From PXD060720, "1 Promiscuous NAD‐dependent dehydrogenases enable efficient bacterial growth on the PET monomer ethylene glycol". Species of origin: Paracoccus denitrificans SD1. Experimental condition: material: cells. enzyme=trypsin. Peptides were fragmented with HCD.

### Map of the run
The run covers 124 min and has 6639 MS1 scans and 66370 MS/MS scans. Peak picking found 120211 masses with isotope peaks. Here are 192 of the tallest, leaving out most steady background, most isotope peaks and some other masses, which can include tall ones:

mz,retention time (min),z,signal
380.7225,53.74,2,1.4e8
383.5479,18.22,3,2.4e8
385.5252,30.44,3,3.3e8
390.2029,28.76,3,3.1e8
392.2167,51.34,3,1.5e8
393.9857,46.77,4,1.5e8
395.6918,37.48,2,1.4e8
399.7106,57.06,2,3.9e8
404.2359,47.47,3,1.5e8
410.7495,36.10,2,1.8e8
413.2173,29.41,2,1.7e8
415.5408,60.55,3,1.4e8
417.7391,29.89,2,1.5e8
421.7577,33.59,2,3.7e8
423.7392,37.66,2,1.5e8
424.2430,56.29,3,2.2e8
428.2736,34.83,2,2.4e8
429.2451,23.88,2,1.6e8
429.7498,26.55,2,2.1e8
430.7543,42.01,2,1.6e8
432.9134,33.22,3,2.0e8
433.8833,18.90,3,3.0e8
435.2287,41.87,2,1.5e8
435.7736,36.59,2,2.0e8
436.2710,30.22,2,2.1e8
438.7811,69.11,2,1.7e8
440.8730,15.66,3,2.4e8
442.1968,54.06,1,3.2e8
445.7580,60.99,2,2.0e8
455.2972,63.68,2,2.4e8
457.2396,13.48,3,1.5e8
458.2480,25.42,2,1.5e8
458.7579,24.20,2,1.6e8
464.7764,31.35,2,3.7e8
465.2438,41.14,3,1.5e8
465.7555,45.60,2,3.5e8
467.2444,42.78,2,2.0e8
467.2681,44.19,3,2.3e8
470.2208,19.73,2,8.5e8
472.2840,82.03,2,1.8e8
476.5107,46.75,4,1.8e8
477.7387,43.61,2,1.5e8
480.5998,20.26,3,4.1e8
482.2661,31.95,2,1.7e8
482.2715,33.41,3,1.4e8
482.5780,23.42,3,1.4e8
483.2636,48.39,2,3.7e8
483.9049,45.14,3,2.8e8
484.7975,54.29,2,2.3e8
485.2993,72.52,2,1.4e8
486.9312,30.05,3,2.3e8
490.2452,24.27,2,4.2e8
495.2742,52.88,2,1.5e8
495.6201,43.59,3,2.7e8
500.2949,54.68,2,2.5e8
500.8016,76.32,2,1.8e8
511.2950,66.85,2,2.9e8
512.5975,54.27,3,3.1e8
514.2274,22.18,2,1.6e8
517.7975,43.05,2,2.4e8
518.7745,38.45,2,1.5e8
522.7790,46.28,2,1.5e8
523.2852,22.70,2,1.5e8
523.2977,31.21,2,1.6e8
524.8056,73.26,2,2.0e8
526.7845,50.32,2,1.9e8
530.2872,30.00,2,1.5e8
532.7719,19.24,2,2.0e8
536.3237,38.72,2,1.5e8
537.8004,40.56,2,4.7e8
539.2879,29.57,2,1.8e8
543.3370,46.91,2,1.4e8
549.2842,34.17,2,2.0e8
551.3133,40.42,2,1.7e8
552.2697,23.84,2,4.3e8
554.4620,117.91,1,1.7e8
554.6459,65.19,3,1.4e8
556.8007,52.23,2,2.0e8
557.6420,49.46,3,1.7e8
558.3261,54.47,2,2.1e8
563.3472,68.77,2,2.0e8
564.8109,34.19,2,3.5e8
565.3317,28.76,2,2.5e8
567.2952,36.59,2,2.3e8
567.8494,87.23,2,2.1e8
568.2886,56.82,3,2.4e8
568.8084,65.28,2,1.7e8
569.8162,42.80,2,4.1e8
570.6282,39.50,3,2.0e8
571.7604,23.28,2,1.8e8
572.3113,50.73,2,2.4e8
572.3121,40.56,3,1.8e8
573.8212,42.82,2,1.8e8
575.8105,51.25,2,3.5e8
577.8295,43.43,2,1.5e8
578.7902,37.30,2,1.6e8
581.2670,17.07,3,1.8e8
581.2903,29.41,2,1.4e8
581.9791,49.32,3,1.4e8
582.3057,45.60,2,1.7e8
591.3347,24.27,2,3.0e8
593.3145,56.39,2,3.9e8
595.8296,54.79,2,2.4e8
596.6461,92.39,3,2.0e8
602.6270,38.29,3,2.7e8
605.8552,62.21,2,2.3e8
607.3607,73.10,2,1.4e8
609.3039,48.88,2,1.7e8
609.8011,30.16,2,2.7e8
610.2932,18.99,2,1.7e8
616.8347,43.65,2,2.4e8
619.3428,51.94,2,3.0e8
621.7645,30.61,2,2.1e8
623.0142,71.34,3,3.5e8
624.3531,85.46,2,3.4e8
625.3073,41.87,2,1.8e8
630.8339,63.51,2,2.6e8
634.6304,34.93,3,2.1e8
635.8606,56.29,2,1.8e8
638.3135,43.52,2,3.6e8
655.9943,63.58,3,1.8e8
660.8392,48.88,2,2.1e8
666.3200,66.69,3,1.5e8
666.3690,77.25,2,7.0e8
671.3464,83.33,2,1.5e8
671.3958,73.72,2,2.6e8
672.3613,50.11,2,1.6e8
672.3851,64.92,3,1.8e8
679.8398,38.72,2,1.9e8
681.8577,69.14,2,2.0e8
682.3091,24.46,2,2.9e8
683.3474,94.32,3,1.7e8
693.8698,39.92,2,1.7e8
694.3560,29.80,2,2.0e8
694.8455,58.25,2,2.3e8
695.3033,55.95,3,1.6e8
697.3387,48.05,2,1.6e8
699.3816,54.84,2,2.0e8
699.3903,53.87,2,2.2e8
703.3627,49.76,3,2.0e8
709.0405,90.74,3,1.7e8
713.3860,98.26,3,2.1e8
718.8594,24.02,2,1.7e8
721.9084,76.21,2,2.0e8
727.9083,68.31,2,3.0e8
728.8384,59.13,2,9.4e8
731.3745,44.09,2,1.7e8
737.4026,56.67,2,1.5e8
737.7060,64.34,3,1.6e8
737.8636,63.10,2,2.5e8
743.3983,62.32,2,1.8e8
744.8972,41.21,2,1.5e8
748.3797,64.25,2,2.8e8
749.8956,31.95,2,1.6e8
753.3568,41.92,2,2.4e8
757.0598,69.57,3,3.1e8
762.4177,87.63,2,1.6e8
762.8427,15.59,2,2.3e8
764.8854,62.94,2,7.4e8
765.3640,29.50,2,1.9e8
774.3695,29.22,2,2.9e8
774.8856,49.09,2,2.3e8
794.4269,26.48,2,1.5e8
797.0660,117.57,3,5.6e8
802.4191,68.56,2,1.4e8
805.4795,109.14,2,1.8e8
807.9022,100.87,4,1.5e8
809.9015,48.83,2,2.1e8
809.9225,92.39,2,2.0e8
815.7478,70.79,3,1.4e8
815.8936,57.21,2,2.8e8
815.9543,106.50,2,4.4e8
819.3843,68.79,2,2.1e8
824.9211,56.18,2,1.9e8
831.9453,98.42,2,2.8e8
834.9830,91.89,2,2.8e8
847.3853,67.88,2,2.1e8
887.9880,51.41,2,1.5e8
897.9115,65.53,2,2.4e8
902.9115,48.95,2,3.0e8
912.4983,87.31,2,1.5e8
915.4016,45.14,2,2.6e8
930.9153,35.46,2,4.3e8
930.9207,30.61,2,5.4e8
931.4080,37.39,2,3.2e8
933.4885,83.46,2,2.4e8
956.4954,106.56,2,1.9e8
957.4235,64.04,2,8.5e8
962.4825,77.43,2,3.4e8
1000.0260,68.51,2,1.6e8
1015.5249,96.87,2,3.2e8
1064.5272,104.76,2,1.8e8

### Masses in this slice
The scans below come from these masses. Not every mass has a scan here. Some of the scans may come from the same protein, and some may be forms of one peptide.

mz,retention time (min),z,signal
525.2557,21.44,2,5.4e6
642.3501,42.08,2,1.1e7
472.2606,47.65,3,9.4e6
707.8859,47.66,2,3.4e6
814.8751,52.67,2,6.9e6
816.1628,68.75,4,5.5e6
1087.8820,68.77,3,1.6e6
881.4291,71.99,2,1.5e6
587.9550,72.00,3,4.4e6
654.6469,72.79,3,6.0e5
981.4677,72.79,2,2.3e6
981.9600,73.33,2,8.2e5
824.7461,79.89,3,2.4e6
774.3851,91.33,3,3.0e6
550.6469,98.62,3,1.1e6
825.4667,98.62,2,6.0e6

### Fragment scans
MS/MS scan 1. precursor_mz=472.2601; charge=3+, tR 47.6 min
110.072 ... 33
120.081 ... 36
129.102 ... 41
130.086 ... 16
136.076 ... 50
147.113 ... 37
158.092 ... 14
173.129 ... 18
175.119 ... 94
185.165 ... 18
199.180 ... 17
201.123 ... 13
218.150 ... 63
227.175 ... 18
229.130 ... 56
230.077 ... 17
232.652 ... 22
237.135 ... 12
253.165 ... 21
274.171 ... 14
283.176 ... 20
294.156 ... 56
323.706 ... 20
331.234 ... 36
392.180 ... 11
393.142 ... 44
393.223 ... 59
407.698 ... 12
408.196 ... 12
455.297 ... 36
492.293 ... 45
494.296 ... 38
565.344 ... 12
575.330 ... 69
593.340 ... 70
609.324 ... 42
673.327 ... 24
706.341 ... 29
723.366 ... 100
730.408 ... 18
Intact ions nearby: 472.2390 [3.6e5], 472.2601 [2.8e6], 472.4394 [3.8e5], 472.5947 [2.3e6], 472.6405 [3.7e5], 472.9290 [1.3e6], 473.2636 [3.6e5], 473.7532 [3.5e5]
Interpretation: GVHVVTVNDYLAK, probability 0.99
Source protein: Protein translocase subunit SecA (secA, A1B592)
Labelled peaks:
ion	m/z
H immonium	110.072
a_2	129.102
y_1-NH3	130.086
Y immonium	136.076
y_1	147.113
y_2-NH3	201.123
y_2	218.150
int ND	230.077
int VH	237.135
b_3	294.156
y_3	331.234
int DYL	392.180
int NDY	393.142
b_4	393.223
b_5	492.293
y_4	494.296
a_6	565.344
b_6-H2O	575.330
b_6	593.340
y_5	609.324
y_6-NH3	706.341
y_6	723.366

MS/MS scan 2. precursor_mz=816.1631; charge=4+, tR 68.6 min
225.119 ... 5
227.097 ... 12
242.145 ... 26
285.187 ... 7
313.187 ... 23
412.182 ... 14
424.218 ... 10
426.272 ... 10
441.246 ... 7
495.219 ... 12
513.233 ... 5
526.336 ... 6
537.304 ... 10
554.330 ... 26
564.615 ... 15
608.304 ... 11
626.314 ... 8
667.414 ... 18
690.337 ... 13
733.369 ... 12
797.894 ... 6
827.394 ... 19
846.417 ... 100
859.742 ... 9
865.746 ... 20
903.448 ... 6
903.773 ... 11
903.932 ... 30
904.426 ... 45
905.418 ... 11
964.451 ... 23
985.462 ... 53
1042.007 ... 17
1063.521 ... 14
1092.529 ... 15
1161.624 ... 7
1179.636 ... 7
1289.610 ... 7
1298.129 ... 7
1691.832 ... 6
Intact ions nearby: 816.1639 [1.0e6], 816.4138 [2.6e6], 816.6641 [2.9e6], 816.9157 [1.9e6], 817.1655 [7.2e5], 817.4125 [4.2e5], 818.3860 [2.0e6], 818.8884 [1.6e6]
Interpretation: LQAAGILPEGQTLYDPESTTIVHHANQAMR, probability 0.99
Source protein: Protein translocase subunit SecA (secA, A1B592)
Labelled peaks:
ion	m/z
b_3	313.187
int PEGQ	412.182
b_5-NH3	424.218
b_5	441.246
int PEGQT	513.233
a_6	526.336
b_6-NH3	537.304
b_6	554.330
y_15³⁺	564.615
int PEGQTL	626.314
b_7	667.414
y_6	690.337
y_13²⁺	733.369
y_14²⁺	797.894
y_7	827.394
y_15²⁺	846.417
y_23³⁺	865.746
y_24³⁺	903.448
y_16²⁺	903.932
y_16²⁺ isotope	904.426
y_8	964.451
y_17²⁺	985.462
y_18²⁺	1042.007
y_9	1063.521
y_19²⁺	1092.529
b_12-H2O	1161.624
b_12	1179.636
y_23-NH3²⁺	1289.610
y_15	1691.832

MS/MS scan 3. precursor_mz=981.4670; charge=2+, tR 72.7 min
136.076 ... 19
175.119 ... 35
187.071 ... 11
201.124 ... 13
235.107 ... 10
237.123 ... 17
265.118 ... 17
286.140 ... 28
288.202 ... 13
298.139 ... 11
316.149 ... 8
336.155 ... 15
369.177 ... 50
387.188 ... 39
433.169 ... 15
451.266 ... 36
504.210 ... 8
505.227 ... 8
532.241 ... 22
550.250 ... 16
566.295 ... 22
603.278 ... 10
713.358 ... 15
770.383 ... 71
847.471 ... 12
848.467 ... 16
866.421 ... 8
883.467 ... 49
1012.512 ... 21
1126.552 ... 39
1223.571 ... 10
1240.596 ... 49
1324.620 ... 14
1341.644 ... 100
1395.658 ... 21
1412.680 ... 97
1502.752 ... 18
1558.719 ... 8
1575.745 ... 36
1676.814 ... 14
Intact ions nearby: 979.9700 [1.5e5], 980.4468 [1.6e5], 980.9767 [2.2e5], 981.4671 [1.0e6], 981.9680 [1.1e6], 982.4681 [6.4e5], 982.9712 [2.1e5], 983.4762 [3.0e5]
Interpretation: ADVTYATNNELGFDYLR, probability 0.99
Source protein: Protein translocase subunit SecA (secA, A1B592)
Labelled peaks:
ion	m/z
Y immonium	136.076
y_1	175.119
b_2	187.071
int VT	201.124
int YA	235.107
int TY-CO	237.123
int TY	265.118
b_3	286.140
y_2	288.202
int DVT-H2O	298.139
int DVT	316.149
int TYA	336.155
b_4-H2O	369.177
b_4	387.188
y_3	451.266
b_5-H2O	532.241
b_5	550.250
y_4	566.295
b_6-H2O	603.278
y_5	713.358
y_6	770.383
y_7	883.467
y_8	1012.512
y_9	1126.552
y_10-NH3	1223.571
y_10	1240.596
y_11-NH3	1324.620
y_11	1341.644
y_12-NH3	1395.658
y_12	1412.680
y_13-NH3	1558.719
y_13	1575.745

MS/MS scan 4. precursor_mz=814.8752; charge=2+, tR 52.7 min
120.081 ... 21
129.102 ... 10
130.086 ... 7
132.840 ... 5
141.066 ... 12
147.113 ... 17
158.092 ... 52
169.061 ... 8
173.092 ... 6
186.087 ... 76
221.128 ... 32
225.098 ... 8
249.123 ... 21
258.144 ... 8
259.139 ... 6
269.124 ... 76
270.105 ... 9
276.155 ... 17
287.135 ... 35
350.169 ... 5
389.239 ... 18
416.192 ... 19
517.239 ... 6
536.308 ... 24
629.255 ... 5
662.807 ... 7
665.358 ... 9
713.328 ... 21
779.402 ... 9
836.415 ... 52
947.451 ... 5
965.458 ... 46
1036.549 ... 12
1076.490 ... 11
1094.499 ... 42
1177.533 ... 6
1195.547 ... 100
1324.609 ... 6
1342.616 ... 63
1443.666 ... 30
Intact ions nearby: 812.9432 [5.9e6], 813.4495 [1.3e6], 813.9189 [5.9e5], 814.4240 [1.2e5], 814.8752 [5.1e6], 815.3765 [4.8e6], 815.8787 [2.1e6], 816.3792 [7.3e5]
Interpretation: NATFTEEGNEFLEK, probability 0.99
Source protein: Protein translocase subunit SecA (secA, A1B592)
Labelled peaks:
ion	m/z
F immonium	120.081
y_1-H2O	129.102
y_1-NH3	130.086
y_1	147.113
a_2	158.092
b_2-NH3	169.061
int AT	173.092
b_2	186.087
int TF-CO	221.128
int TF	249.123
y_2-H2O	258.144
a_3	259.139
b_3-H2O	269.124
b_3-NH3	270.105
y_2	276.155
b_3	287.135
int TFT	350.169
y_3	389.239
b_4-H2O	416.192
b_5-H2O	517.239
y_4	536.308
y_11-H2O²⁺	662.807
y_12-H2O²⁺	713.328
y_7	836.415
y_8-H2O	947.451
y_8	965.458
y_9-H2O	1076.490
y_9	1094.499
y_10-H2O	1177.533
y_10	1195.547
y_11-H2O	1324.609
y_11	1342.616
y_12	1443.666

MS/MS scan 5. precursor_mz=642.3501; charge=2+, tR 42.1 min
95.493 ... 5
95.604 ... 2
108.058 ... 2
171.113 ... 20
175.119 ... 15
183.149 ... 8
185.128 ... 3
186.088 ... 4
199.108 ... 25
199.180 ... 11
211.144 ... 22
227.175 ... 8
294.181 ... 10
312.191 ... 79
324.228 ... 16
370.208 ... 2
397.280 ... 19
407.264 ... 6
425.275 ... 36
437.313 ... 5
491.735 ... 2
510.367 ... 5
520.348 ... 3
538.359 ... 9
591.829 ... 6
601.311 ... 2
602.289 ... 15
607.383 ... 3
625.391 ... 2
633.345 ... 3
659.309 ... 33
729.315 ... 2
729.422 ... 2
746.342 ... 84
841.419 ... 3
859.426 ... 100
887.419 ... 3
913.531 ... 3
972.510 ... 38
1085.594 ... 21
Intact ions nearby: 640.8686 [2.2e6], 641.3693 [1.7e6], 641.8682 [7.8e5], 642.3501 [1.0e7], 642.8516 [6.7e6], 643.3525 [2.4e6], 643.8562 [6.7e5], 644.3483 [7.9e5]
Interpretation: TPLIISGPSQDR, probability 0.99
Source protein: Protein translocase subunit SecA (secA, A1B592)
Labelled peaks:
ion	m/z
a_2	171.113
y_1	175.119
int PL-CO	183.149
b_2	199.108
int LI-CO	199.180
int PL	211.144
int LI	227.175
b_3-H2O	294.181
b_3	312.191
int PLI	324.228
a_4	397.280
b_4-H2O	407.264
b_4	425.275
int PLII	437.313
a_5	510.367
b_5-H2O	520.348
b_5	538.359
y_11²⁺	591.829
y_5	602.289
b_6-H2O	607.383
b_6	625.391
precursor-H2O²⁺	633.345
y_6	659.309
y_7-NH3	729.315
y_7	746.342
y_8-H2O	841.419
y_8	859.426
y_9	972.510
y_10	1085.594

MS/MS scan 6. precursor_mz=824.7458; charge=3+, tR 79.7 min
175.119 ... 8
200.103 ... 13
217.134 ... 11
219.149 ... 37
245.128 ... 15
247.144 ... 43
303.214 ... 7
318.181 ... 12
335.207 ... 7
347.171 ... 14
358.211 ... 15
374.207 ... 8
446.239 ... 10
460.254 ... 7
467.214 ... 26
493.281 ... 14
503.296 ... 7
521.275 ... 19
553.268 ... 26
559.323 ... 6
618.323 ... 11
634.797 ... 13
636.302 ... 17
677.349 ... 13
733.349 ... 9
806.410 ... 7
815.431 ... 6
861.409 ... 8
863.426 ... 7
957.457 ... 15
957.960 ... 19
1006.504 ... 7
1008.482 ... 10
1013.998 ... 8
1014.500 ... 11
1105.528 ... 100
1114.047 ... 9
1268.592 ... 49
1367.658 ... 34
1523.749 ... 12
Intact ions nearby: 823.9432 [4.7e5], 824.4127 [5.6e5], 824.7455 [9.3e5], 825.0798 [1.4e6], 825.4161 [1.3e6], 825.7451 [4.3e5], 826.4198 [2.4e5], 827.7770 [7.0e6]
Interpretation: VFAQLGMTTGVVYPFQDDAEKR, probability 0.99
Source protein: Protein translocase subunit SecA (secA, A1B592)
Labelled peaks:
ion	m/z
y_1	175.119
int AQ	200.103
int PF-CO	217.134
a_2	219.149
int PF	245.128
b_2	247.144
y_2	303.214
b_3	318.181
int FAQ	347.171
b_4	446.239
int FAQL	460.254
y_4	503.296
y_9²⁺	553.268
b_5	559.323
y_5	618.323
y_10²⁺	634.797
y_6	733.349
y_7	861.409
y_15²⁺	863.426
y_17²⁺	957.457
y_17²⁺ isotope	957.960
b_10	1006.504
y_8	1008.482
y_18²⁺	1013.998
y_18²⁺ isotope	1014.500
y_9	1105.528
y_10	1268.592
y_11	1367.658
y_13	1523.749

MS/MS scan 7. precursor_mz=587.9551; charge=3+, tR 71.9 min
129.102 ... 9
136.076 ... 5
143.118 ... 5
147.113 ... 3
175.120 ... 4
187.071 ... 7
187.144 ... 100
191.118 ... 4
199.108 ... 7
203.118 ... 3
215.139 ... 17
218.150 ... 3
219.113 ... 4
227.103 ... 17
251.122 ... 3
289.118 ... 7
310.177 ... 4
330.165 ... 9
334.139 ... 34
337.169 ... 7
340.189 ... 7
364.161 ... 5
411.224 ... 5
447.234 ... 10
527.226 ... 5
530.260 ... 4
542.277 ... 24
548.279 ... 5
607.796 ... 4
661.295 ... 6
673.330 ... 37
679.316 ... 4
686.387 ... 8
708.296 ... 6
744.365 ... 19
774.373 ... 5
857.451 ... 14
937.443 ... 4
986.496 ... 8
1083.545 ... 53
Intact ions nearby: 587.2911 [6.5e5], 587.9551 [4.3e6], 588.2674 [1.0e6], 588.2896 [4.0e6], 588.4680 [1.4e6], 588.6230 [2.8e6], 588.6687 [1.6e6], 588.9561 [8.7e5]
Interpretation: TLDAFMPELAPEHYK, probability 0.99
Source protein: Protein translocase subunit SecA (secA, A1B592)
Labelled peaks:
ion	m/z
y_1-H2O	129.102
Y immonium	136.076
y_1	147.113
int DA	187.071
a_2	187.144
int AF-CO	191.118
int PE-CO	199.108
b_2	215.139
int AF	219.113
int PE	227.103
y_2	310.177
b_3	330.165
int DAF	334.139
y_5²⁺	337.169
int PEL	340.189
int PEH	364.161
int PELA	411.224
y_3	447.234
int PEHY	527.226
b_5-H2O	530.260
y_9²⁺	542.277
y_10²⁺	607.796
b_6-H2O	661.295
y_5	673.330
b_6	679.316
y_6	744.365
y_7	857.451
y_8	986.496
y_9	1083.545

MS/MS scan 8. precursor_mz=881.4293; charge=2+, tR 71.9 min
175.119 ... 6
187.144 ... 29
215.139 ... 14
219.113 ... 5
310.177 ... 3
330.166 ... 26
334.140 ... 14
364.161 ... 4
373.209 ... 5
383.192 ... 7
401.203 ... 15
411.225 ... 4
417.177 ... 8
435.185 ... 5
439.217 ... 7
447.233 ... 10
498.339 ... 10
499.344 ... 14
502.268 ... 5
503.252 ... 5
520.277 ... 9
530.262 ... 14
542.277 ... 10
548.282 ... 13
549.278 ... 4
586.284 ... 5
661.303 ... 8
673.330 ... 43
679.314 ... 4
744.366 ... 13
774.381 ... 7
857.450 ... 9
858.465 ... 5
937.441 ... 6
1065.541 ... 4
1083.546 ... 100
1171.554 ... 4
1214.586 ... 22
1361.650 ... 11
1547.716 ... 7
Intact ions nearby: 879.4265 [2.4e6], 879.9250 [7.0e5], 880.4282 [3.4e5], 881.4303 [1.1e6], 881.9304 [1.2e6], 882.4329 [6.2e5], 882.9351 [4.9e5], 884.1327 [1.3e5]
The same neutral mass as scan 7, in a different charge state and at about the same time. The peaks in common include scan 7's b_6, y_2, y_3, y_5, y_6, y_7, y_9 and y_9²⁺.
Interpretation: TLDAFMPELAPEHYK, probability 0.99
Source protein: Protein translocase subunit SecA (secA, A1B592)
Labelled peaks:
ion	m/z
a_2	187.144
b_2	215.139
int AF	219.113
y_2	310.177
b_3	330.166
int DAF	334.140
int PEH	364.161
a_4	373.209
b_4-H2O	383.192
b_4	401.203
int PELA	411.225
y_3	447.233
b_5-H2O	530.262
y_9²⁺	542.277
b_6-H2O	661.303
y_5	673.330
b_6	679.314
y_6	744.366
y_7	857.450
y_9-H2O	1065.541
y_9	1083.546
y_10	1214.586
y_11	1361.650
y_13	1547.716

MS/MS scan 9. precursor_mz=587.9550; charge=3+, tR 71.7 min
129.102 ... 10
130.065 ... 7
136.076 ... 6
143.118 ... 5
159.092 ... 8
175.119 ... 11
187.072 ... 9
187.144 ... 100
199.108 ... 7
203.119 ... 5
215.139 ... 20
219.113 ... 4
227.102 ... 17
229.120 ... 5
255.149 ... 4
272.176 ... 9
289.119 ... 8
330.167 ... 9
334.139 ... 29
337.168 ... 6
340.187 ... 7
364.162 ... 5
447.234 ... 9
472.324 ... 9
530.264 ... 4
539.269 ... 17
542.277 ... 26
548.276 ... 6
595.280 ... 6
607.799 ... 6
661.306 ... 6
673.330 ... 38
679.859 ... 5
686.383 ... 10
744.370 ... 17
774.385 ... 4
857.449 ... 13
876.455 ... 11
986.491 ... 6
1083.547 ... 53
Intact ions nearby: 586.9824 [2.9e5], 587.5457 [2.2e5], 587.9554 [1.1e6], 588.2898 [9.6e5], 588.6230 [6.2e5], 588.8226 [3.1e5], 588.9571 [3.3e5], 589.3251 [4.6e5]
The same precursor as scan 7 and at about the same time. The peaks in common include scan 7's y_5, y_5²⁺, y_6, y_7, y_8, y_9, y_9²⁺ and y_10²⁺.
Interpretation: TLDAFMPELAPEHYK, probability 0.99
Source protein: Protein translocase subunit SecA (secA, A1B592)
Labelled peaks:
ion	m/z
y_1-H2O	129.102
Y immonium	136.076
int DA	187.072
a_2	187.144
int PE-CO	199.108
b_2	215.139
int AF	219.113
int PE	227.102
int LD	229.120
b_3	330.167
int DAF	334.139
y_5²⁺	337.168
int PEL	340.187
int PEH	364.162
y_3	447.234
b_5-H2O	530.264
y_9²⁺	542.277
b_5	548.276
y_10²⁺	607.799
b_6-H2O	661.306
y_5	673.330
y_6	744.370
y_7	857.449
y_8	986.491
y_9	1083.547

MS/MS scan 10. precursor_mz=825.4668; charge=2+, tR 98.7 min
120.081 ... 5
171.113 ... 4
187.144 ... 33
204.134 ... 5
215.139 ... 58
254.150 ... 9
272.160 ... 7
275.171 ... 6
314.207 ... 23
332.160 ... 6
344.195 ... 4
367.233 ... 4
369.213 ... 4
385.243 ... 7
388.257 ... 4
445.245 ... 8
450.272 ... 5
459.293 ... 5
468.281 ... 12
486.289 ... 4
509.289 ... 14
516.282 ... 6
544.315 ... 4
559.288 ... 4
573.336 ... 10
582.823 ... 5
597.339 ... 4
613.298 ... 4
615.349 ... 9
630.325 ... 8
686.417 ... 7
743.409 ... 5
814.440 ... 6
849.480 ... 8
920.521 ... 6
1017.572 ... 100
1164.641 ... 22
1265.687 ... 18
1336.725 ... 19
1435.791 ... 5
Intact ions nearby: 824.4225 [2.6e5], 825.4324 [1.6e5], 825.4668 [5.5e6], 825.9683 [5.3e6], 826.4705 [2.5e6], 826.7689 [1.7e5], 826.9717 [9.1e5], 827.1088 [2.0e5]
Interpretation: TLVATFPAYLNALAGK, probability 0.99
Source protein: Protein translocase subunit SecA (secA, A1B592)
Labelled peaks:
ion	m/z
F immonium	120.081
int VA	171.113
a_2	187.144
y_2	204.134
b_2	215.139
int VAT-H2O	254.150
int VAT	272.160
y_3	275.171
b_3	314.207
int PAY	332.160
b_4-H2O	367.233
b_4	385.243
y_4	388.257
int PAYL	445.245
y_5	459.293
b_5-H2O	468.281
b_5	486.289
y_10²⁺	509.289
int PAYLN	559.288
y_6	573.336
y_11²⁺	582.823
b_6-H2O	615.349
int PAYLNA	630.325
y_7	686.417
y_8	849.480
y_9	920.521
y_10	1017.572
y_11	1164.641
y_12	1265.687
y_13	1336.725
y_14	1435.791

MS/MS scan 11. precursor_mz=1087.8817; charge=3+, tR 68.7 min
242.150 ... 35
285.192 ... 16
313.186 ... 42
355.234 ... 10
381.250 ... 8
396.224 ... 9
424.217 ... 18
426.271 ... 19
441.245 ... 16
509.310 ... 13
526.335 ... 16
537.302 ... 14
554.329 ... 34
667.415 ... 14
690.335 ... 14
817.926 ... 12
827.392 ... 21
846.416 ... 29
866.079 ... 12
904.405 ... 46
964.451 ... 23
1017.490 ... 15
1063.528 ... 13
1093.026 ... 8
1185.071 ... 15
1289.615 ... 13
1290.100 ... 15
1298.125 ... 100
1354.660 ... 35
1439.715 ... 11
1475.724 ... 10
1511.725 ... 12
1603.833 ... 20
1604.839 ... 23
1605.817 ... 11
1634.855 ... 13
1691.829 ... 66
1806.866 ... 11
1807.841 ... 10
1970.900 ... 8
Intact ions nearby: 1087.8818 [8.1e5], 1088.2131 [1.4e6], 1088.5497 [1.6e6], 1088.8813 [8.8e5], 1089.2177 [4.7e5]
Same neutral mass as scan 2, at another charge and at about the same time. Shared peaks include scan 2's b_6, b_7, y_6, y_7, y_8, y_9, y_15 and y_15²⁺.
Interpretation: LQAAGILPEGQTLYDPESTTIVHHANQAMR, probability 0.90
Source protein: Protein translocase subunit SecA (secA, A1B592)
Labelled peaks:
ion	m/z
b_2	242.150
a_3	285.192
b_3	313.186
int AGIL	355.234
int GILP	381.250
b_5-NH3	424.217
b_5	441.245
a_6	526.335
b_6-NH3	537.302
b_6	554.329
b_7	667.415
y_6	690.335
y_7	827.392
y_15²⁺	846.416
y_8	964.451
y_9	1063.528
y_21²⁺	1185.071
y_23-NH3²⁺	1289.615
y_23²⁺	1298.125
y_24²⁺	1354.660
y_26²⁺	1439.715
y_15	1691.829
y_16	1806.866

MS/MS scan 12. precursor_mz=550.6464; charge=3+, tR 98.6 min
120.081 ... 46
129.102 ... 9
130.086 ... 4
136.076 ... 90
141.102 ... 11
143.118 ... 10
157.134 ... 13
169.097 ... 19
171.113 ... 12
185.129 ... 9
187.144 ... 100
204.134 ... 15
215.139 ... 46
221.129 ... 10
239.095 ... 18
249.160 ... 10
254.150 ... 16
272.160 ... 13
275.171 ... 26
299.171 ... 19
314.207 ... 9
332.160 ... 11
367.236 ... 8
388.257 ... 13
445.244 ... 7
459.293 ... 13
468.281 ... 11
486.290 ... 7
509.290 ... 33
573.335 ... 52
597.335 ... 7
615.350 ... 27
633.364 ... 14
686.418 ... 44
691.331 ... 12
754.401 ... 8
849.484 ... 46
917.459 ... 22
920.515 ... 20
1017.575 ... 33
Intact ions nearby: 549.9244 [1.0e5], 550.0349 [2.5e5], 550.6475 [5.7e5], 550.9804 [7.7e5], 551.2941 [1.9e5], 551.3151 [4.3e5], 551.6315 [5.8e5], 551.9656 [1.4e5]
The same neutral mass as scan 10, at another charge and at about the same time. The peaks in common include scan 10's y_4, y_5, y_6, y_7, y_8, y_9, y_10 and y_10²⁺.
Interpretation: TLVATFPAYLNALAGK, probability 0.99
Source protein: Protein translocase subunit SecA (secA, A1B592)
Labelled peaks:
ion	m/z
F immonium	120.081
y_1-H2O	129.102
y_1-NH3	130.086
Y immonium	136.076
int PA-CO	141.102
int VA-CO	143.118
int AL-CO	157.134
int PA	169.097
int VA	171.113
int AL	185.129
a_2	187.144
y_2	204.134
b_2	215.139
int VAT-H2O	254.150
int VAT	272.160
y_3	275.171
int LNA	299.171
b_3	314.207
int PAY	332.160
b_4-H2O	367.236
y_4	388.257
int PAYL	445.244
y_5	459.293
b_5-H2O	468.281
b_5	486.290
y_10²⁺	509.290
y_6	573.335
b_6-H2O	615.350
b_6	633.364
y_7	686.418
y_8	849.484
y_9	920.515
y_10	1017.575

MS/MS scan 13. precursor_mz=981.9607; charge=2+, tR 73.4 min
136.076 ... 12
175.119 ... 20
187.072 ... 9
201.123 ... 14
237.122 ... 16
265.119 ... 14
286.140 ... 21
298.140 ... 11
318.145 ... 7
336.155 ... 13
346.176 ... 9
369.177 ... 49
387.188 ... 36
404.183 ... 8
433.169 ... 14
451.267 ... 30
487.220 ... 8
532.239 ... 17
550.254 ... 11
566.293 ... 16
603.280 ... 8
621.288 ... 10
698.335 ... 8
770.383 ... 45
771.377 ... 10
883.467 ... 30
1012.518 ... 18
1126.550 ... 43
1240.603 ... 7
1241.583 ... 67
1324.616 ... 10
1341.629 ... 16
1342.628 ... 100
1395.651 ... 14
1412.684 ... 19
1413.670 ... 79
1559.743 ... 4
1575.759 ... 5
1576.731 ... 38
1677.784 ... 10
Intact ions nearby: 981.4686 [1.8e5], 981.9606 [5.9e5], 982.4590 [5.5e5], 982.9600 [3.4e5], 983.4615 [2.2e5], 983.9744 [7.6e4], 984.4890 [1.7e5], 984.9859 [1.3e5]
Against scan 3, the neutral mass is about 0.99 Da heavier. Shared peaks include scan 3's b_5, y_1, y_3, y_4, y_6, y_7, y_8 and y_9. Shifted by that mass: scan 3's y_10 to 1241.583, y_11 to 1342.628, y_12 to 1413.670, y_13 to 1576.731.
Interpretation: ADVTYATN[+0.9840]NELGFDYLR, probability 0.98
Source protein: Protein translocase subunit SecA (secA, A1B592)
Labelled peaks:
ion	m/z
Y immonium	136.076
y_1	175.119
b_2	187.072
int VT	201.123
int TY-CO	237.122
int TY	265.119
b_3	286.140
int TYA-H2O	318.145
int TYA	336.155
b_4-H2O	369.177
b_4	387.188
y_3	451.267
b_5-H2O	532.239
b_5	550.254
y_4	566.293
b_6-H2O	603.280
b_6	621.288
y_12-H2O²⁺	698.335
y_6	770.383
y_7	883.467
y_8	1012.518
y_9	1126.550
y_10	1241.583
y_11-H2O	1324.616
y_11	1342.628
y_12-H2O	1395.651
y_12	1413.670
y_13	1576.731
y_14	1677.784

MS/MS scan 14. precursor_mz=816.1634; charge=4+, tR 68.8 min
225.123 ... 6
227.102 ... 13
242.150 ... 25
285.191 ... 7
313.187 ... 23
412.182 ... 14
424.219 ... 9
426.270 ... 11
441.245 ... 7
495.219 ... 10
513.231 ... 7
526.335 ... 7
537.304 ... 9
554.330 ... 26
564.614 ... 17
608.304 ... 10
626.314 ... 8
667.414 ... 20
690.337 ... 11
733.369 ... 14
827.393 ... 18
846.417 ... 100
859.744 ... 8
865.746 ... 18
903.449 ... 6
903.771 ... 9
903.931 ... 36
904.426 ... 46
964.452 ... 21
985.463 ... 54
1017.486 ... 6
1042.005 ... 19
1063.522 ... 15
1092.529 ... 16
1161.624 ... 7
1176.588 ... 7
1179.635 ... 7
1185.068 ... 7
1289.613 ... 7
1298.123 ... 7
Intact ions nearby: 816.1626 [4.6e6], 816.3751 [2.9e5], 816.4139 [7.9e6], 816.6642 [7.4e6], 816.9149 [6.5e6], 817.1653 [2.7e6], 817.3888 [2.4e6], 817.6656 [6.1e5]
The same precursor as scan 2 and at about the same time. Shared peaks include scan 2's y_15²⁺, y_15³⁺, y_16²⁺, y_17²⁺, y_18²⁺, y_19²⁺, y_23³⁺ and y_24³⁺.
Interpretation: LQAAGILPEGQTLYDPESTTIVHHANQAMR, probability 0.99
Source protein: Protein translocase subunit SecA (secA, A1B592)
Labelled peaks:
ion	m/z
b_2-NH3	225.123
int PE	227.102
b_2	242.150
a_3	285.191
b_3	313.187
int PEGQ	412.182
b_5-NH3	424.219
b_5	441.245
int PEGQT	513.231
a_6	526.335
b_6-NH3	537.304
b_6	554.330
y_15³⁺	564.614
int PEGQTL	626.314
b_7	667.414
y_6	690.337
y_13²⁺	733.369
y_7	827.393
y_15²⁺	846.417
y_23³⁺	865.746
y_24³⁺	903.449
y_16²⁺	903.931
y_16²⁺ isotope	904.426
y_8	964.452
y_17²⁺	985.463
y_18²⁺	1042.005
y_9	1063.522
y_19²⁺	1092.529
b_12-H2O	1161.624
b_12	1179.635
y_21²⁺	1185.068
y_23-NH3²⁺	1289.613
y_23²⁺	1298.123

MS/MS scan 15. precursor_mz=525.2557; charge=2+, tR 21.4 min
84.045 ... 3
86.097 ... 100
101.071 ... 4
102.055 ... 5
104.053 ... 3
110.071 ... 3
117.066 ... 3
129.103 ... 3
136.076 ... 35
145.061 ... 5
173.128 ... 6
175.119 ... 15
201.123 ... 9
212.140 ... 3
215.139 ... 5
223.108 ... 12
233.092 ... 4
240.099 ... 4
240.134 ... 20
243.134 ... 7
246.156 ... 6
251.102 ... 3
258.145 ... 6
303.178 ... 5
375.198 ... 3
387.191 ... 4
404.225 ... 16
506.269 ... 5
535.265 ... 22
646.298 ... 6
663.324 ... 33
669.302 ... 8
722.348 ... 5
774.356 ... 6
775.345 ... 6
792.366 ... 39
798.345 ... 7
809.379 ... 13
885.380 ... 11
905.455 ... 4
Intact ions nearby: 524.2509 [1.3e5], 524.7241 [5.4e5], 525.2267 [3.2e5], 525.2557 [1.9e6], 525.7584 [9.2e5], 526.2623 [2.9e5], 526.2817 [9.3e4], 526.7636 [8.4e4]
Interpretation: GSIEQMTQR, probability 0.99
Source protein: Protein translocase subunit SecA (secA, A1B592)
Labelled peaks:
ion	m/z
E-H2O immonium	84.045
L/I immonium	86.097
Q immonium	101.071
E immonium	102.055
M immonium	104.053
a_2	117.066
b_2	145.061
int SI-CO	173.128
y_1	175.119
int SI	201.123
int IE-CO	215.139
b_3-H2O	240.134
int IE	243.134
b_3	258.145
y_2	303.178
b_4	387.191
y_3	404.225
y_4	535.265
y_5	663.324
y_6-H2O	774.356
y_6-NH3	775.345
y_6	792.366
y_7	905.455
Another precursor seems to contribute: YSEYMEAR (2+), giving y_2 246.156, b_2 251.102, y_3 375.198, y_5 669.302, y_6 798.345, y_7 885.380

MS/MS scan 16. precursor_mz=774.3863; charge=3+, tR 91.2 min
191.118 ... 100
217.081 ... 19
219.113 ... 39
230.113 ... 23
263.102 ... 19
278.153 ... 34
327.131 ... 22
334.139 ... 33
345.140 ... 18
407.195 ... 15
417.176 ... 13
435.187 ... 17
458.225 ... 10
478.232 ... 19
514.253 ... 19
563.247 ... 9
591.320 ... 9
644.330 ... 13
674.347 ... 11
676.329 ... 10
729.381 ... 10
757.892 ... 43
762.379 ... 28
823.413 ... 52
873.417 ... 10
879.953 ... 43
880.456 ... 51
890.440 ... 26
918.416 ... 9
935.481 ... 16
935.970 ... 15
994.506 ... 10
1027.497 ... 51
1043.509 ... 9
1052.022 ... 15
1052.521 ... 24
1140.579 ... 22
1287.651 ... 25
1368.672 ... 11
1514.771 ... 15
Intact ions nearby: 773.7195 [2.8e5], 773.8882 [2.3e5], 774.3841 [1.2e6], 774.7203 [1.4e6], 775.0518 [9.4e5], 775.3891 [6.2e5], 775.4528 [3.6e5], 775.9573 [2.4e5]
Interpretation: AFDTQLMGGIFLHQGNIAEMK, probability 0.99
Source protein: Protein translocase subunit SecA (secA, A1B592)
Labelled peaks:
ion	m/z
a_2	191.118
int DT	217.081
b_2	219.113
int TQ	230.113
int FD	263.102
y_2	278.153
int DTQ-H2O	327.131
b_3	334.139
int DTQ	345.140
y_3	407.195
b_4-H2O	417.176
b_4	435.187
int DTQL	458.225
y_4	478.232
y_9²⁺	514.253
b_5	563.247
y_5	591.320
y_11²⁺	644.330
b_6	676.329
y_13²⁺	729.381
y_14²⁺	757.892
y_7	762.379
y_15²⁺	823.413
y_8-NH3	873.417
y_16²⁺	879.953
y_16²⁺ isotope	880.456
y_8	890.440
y_18²⁺	994.506
y_9	1027.497
y_19-NH3²⁺	1043.509
y_19²⁺	1052.022
y_19²⁺ isotope	1052.521
y_10	1140.579
y_11	1287.651
y_14	1514.771

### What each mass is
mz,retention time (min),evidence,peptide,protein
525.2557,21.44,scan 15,GSIEQMTQR,secA
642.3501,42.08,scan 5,TPLIISGPSQDR,secA
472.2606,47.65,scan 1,GVHVVTVNDYLAK,secA
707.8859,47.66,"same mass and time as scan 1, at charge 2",GVHVVTVNDYLAK,secA
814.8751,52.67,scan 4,NATFTEEGNEFLEK,secA
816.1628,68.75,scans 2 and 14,LQAAGILPEGQTLYDPESTTIVHHANQAMR,secA
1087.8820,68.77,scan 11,LQAAGILPEGQTLYDPESTTIVHHANQAMR,secA
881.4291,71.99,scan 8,TLDAFMPELAPEHYK,secA
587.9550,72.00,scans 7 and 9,TLDAFMPELAPEHYK,secA
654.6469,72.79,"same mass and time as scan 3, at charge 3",ADVTYATNNELGFDYLR,secA
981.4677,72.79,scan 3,ADVTYATNNELGFDYLR,secA
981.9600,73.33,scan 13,ADVTYATN[+0.9840]NELGFDYLR,secA
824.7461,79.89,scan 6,VFAQLGMTTGVVYPFQDDAEKR,secA
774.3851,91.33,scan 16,AFDTQLMGGIFLHQGNIAEMK,secA
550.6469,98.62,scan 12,TLVATFPAYLNALAGK,secA
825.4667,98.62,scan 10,TLVATFPAYLNALAGK,secA

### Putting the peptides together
- Scans 1, 2, 3, 4, 5, 6, 7, 8, 9, 10, 11, 12, 13, 14, 15 and 16: 10 peptides of Protein translocase subunit SecA (secA, A1B592). These scans cover residues 85-105, 111-139, 148-169, 174-190, 195-203, 223-234, 240-254, 261-274 and 276-305 of its 901 residues.